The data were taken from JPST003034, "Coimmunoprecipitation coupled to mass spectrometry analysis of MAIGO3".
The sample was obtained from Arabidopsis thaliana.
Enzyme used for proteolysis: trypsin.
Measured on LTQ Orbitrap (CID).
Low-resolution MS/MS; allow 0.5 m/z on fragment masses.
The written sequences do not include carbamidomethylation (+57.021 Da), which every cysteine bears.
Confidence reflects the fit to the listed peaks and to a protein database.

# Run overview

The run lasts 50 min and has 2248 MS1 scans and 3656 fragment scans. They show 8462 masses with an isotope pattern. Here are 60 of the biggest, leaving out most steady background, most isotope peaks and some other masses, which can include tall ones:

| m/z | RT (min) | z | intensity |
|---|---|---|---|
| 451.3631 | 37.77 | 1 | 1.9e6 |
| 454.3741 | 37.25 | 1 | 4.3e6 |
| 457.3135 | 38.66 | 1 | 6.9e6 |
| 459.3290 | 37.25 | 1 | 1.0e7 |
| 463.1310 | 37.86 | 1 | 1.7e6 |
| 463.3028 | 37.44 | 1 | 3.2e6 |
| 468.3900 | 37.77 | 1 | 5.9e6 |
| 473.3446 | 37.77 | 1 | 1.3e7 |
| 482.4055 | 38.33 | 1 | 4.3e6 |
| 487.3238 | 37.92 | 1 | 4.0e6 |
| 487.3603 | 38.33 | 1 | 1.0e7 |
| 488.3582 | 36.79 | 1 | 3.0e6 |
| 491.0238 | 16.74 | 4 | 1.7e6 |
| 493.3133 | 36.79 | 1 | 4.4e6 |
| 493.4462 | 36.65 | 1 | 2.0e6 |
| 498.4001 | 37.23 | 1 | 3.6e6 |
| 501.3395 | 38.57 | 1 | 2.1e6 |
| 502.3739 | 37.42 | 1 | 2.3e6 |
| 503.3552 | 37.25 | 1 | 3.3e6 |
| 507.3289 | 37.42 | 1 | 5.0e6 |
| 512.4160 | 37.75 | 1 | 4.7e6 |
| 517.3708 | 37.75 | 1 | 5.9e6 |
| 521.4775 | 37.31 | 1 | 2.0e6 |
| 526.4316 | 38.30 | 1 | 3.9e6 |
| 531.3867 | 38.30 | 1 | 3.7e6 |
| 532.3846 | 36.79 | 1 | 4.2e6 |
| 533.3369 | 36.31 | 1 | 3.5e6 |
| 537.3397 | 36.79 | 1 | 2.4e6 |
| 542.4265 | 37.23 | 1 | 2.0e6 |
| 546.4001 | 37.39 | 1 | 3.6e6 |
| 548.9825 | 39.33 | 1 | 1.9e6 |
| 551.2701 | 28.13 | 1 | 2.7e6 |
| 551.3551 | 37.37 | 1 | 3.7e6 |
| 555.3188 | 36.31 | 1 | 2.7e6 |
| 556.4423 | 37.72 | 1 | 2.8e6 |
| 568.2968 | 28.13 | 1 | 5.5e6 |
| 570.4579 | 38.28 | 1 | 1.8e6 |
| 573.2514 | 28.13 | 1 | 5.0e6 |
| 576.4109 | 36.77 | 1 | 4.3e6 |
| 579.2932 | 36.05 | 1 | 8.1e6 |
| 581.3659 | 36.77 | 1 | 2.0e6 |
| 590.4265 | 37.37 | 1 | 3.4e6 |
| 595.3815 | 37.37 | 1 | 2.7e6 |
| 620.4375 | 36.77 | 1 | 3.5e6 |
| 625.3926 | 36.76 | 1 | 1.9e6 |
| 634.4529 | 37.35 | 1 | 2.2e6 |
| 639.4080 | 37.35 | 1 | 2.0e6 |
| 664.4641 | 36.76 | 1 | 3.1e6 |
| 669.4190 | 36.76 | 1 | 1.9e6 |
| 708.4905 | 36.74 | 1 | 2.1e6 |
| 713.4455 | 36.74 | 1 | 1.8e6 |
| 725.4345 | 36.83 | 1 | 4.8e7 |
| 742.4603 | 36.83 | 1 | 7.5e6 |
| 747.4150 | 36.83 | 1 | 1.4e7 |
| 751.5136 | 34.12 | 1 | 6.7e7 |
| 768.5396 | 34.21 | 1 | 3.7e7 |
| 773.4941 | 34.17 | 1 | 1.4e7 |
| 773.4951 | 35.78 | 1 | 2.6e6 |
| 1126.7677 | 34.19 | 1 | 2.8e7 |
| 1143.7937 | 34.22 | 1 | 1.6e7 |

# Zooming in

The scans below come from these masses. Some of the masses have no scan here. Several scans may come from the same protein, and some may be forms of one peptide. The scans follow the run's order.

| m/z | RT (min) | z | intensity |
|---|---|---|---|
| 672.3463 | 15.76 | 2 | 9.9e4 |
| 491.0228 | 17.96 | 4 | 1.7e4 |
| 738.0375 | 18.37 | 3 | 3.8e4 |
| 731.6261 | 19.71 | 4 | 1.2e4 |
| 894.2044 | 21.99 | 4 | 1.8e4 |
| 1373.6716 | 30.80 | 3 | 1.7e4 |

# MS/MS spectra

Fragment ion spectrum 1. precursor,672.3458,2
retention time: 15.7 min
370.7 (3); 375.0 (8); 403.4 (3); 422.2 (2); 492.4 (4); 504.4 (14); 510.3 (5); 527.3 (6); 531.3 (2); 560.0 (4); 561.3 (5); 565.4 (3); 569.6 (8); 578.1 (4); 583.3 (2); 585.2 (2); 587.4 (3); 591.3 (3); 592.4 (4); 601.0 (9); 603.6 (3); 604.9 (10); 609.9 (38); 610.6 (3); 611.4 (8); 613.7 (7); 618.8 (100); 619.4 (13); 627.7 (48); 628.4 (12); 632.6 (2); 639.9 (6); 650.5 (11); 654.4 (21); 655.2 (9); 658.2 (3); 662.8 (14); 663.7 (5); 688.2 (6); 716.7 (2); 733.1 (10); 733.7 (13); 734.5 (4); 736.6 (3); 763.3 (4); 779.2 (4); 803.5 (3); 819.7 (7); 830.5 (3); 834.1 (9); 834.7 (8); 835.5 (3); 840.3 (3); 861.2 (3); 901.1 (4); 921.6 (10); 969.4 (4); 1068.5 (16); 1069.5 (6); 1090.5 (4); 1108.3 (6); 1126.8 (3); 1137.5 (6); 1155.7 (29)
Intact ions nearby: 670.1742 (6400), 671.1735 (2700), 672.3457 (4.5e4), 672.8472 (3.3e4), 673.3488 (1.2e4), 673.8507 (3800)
Peak identities: 492.4 y_5-H2O, 504.4 b_4, 510.3 y_5, 611.4 y_6, 627.7 b_12++, 733.7 b_7, 734.5 b_7 isotope, 834.7 b_8, 921.6 b_9, 1068.5 y_11 or b_10, 1155.7 b_11
Top hit: KFVESAATSFSVA
Conf.: very high
Other contenders: none

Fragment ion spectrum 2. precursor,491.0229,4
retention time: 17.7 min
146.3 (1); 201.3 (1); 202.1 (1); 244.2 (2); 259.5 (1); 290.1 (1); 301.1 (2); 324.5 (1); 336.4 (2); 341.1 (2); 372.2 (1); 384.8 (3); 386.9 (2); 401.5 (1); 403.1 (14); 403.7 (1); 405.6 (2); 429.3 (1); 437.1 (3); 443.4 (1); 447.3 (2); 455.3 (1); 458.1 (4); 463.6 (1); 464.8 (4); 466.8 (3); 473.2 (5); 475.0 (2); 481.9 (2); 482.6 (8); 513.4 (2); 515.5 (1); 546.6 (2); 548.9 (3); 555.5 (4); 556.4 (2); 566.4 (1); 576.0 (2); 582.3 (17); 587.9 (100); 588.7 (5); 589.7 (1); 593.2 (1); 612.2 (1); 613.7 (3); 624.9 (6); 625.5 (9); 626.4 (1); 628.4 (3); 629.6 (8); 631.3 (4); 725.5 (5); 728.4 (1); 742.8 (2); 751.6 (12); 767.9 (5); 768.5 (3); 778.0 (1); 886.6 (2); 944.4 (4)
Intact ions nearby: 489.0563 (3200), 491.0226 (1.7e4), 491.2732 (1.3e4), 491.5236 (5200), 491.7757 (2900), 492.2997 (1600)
Peak identities: 341.1 y_3-H2O, 628.4 y_6, 631.3 b_6, 725.5 y_7-H2O, 751.6 b_14++
Top hit: GRSSENFRGLLDAVVNII selected as M+1
Conf.: low
Other contenders: none

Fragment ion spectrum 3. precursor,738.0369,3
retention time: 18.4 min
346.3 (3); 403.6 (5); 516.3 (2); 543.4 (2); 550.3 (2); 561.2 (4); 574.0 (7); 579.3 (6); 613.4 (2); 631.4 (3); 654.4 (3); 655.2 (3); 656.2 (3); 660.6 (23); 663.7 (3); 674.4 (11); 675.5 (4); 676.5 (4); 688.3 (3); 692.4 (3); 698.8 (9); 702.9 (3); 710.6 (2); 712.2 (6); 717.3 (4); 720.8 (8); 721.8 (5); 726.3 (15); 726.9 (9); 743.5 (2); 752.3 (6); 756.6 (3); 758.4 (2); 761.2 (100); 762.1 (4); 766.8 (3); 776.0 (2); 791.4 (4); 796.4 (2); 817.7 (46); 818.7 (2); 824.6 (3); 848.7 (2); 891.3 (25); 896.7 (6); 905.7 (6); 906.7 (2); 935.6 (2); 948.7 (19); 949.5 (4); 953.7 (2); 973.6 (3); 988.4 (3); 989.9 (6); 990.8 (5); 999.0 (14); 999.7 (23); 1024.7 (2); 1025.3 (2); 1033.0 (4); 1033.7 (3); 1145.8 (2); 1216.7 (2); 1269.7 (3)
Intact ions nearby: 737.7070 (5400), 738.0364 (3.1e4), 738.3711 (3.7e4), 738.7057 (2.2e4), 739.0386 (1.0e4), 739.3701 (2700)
Peak identities: 561.2 b_5-H2O, 579.3 b_5, 660.6 y_18-H2O+++, 674.4 b_6-H2O, 675.5 b_6-H2O isotope, 692.4 b_6, 698.8 y_19-H2O+++ or y_19-NH3+++, 761.2 y_14++, 817.7 y_15++, 891.3 y_16++ or b_16-H2O++, 948.7 y_17++, 973.6 y_9, 999.0 y_18++, 1033.7 b_19++
Top hit: TNTDFLPYN[+0.9840]GDGFKVQVPAK
Conf.: moderate
Other contenders: TNTDFLPYNGDGFKVQ[+0.9840]VPAK (very low)

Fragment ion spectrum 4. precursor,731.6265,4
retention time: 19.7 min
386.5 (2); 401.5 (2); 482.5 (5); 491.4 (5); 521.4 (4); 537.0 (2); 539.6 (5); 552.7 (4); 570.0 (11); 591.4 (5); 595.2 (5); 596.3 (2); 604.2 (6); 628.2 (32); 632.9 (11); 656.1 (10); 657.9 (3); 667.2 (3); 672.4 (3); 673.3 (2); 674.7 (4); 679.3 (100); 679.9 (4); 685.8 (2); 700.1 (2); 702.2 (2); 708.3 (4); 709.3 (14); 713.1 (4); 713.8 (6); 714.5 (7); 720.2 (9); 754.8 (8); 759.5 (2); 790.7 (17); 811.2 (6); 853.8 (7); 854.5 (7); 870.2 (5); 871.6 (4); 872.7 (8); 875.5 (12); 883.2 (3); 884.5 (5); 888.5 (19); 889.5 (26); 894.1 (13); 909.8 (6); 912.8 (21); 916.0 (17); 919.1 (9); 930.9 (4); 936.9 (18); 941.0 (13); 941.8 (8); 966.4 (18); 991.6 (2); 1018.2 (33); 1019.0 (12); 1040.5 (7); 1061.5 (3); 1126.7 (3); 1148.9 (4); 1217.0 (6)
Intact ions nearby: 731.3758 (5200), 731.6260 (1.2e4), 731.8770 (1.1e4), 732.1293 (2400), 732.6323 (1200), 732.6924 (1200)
Peak identities: 604.2 y_5, 672.4 b_15++, 679.3 y_19+++, 708.3 b_9-NH3, 790.7 y_14++, 875.5 y_25+++, 888.5 b_10 or b_27+++, 912.8 y_16++, 936.9 b_20++, 941.0 y_17++, 1018.2 y_19++
Top hit: GLAGSGNPAYPGGPFFNPLGFGKDEKSLK selected as M+1
Conf.: high
Other contenders: none

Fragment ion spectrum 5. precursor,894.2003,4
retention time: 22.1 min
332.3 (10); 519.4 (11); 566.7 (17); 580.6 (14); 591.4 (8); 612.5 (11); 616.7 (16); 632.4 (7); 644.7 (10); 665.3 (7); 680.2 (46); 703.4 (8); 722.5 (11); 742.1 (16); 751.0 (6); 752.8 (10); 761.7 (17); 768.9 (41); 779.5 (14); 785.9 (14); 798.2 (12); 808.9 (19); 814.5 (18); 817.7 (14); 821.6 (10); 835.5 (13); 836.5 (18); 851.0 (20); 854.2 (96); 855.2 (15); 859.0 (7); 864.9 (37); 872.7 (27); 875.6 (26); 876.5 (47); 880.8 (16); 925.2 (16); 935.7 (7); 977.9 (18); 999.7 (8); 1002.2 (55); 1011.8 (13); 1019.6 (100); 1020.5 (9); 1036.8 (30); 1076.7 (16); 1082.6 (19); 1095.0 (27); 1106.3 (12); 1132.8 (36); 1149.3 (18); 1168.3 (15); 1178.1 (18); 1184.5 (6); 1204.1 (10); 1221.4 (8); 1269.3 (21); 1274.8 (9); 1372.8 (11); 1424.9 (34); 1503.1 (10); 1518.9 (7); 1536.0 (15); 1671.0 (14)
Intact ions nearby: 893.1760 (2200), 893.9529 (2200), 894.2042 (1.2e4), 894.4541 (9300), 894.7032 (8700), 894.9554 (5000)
Peak identities: 680.2 y_19+++, 768.9 b_15++, 851.0 b_7, 854.2 y_16++, 925.2 b_18-H2O++, 935.7 y_17++, 1002.2 b_20-H2O++ or y_30-H2O+++, 1011.8 b_20++, 1019.6 y_19++, 1076.7 y_20++, 1168.3 y_23-H2O++, 1269.3 y_25++, 1518.9 b_30-H2O++
Top hit: QYFLGLEKGLAGSGN[+0.9840]PAYPGGPFFNPLGFGKDEK
Conf.: low
Other contenders: Q[+0.9840]YFLGLEKGLAGSGNPAYPGGPFFNPLGFGKDEK (very low); QYFLGLEKGLAGSGNPAYPGGPFFNPLGFGKDEK selected as M+1 (very low)

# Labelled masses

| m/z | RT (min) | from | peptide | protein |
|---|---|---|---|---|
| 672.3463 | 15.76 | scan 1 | KFVESAATSFSVA | PSBP1 |
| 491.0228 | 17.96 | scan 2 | GRSSENFRGLLDAVVNII selected as M+1 (only a guess) | - |
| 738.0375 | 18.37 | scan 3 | TNTDFLPYN[+0.9840]GDGFKVQVPAK (site uncertain) | PSBP1 |
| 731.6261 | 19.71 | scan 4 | GLAGSGNPAYPGGPFFNPLGFGKDEKSLK selected as M+1 | LHCA3 |
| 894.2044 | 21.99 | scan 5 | QYFLGLEKGLAGSGN[+0.9840]PAYPGGPFFNPLGFGKDEK (only a guess) | LHCA3, if the peptide is right |
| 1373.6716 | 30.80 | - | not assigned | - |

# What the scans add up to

- Scans 1 and 3: 2 peptides of Oxygen-evolving enhancer protein 2-1, chloroplastic (PSBP1, Q42029). These scans cover residues 91-110 and 251-263 of its 263 residues.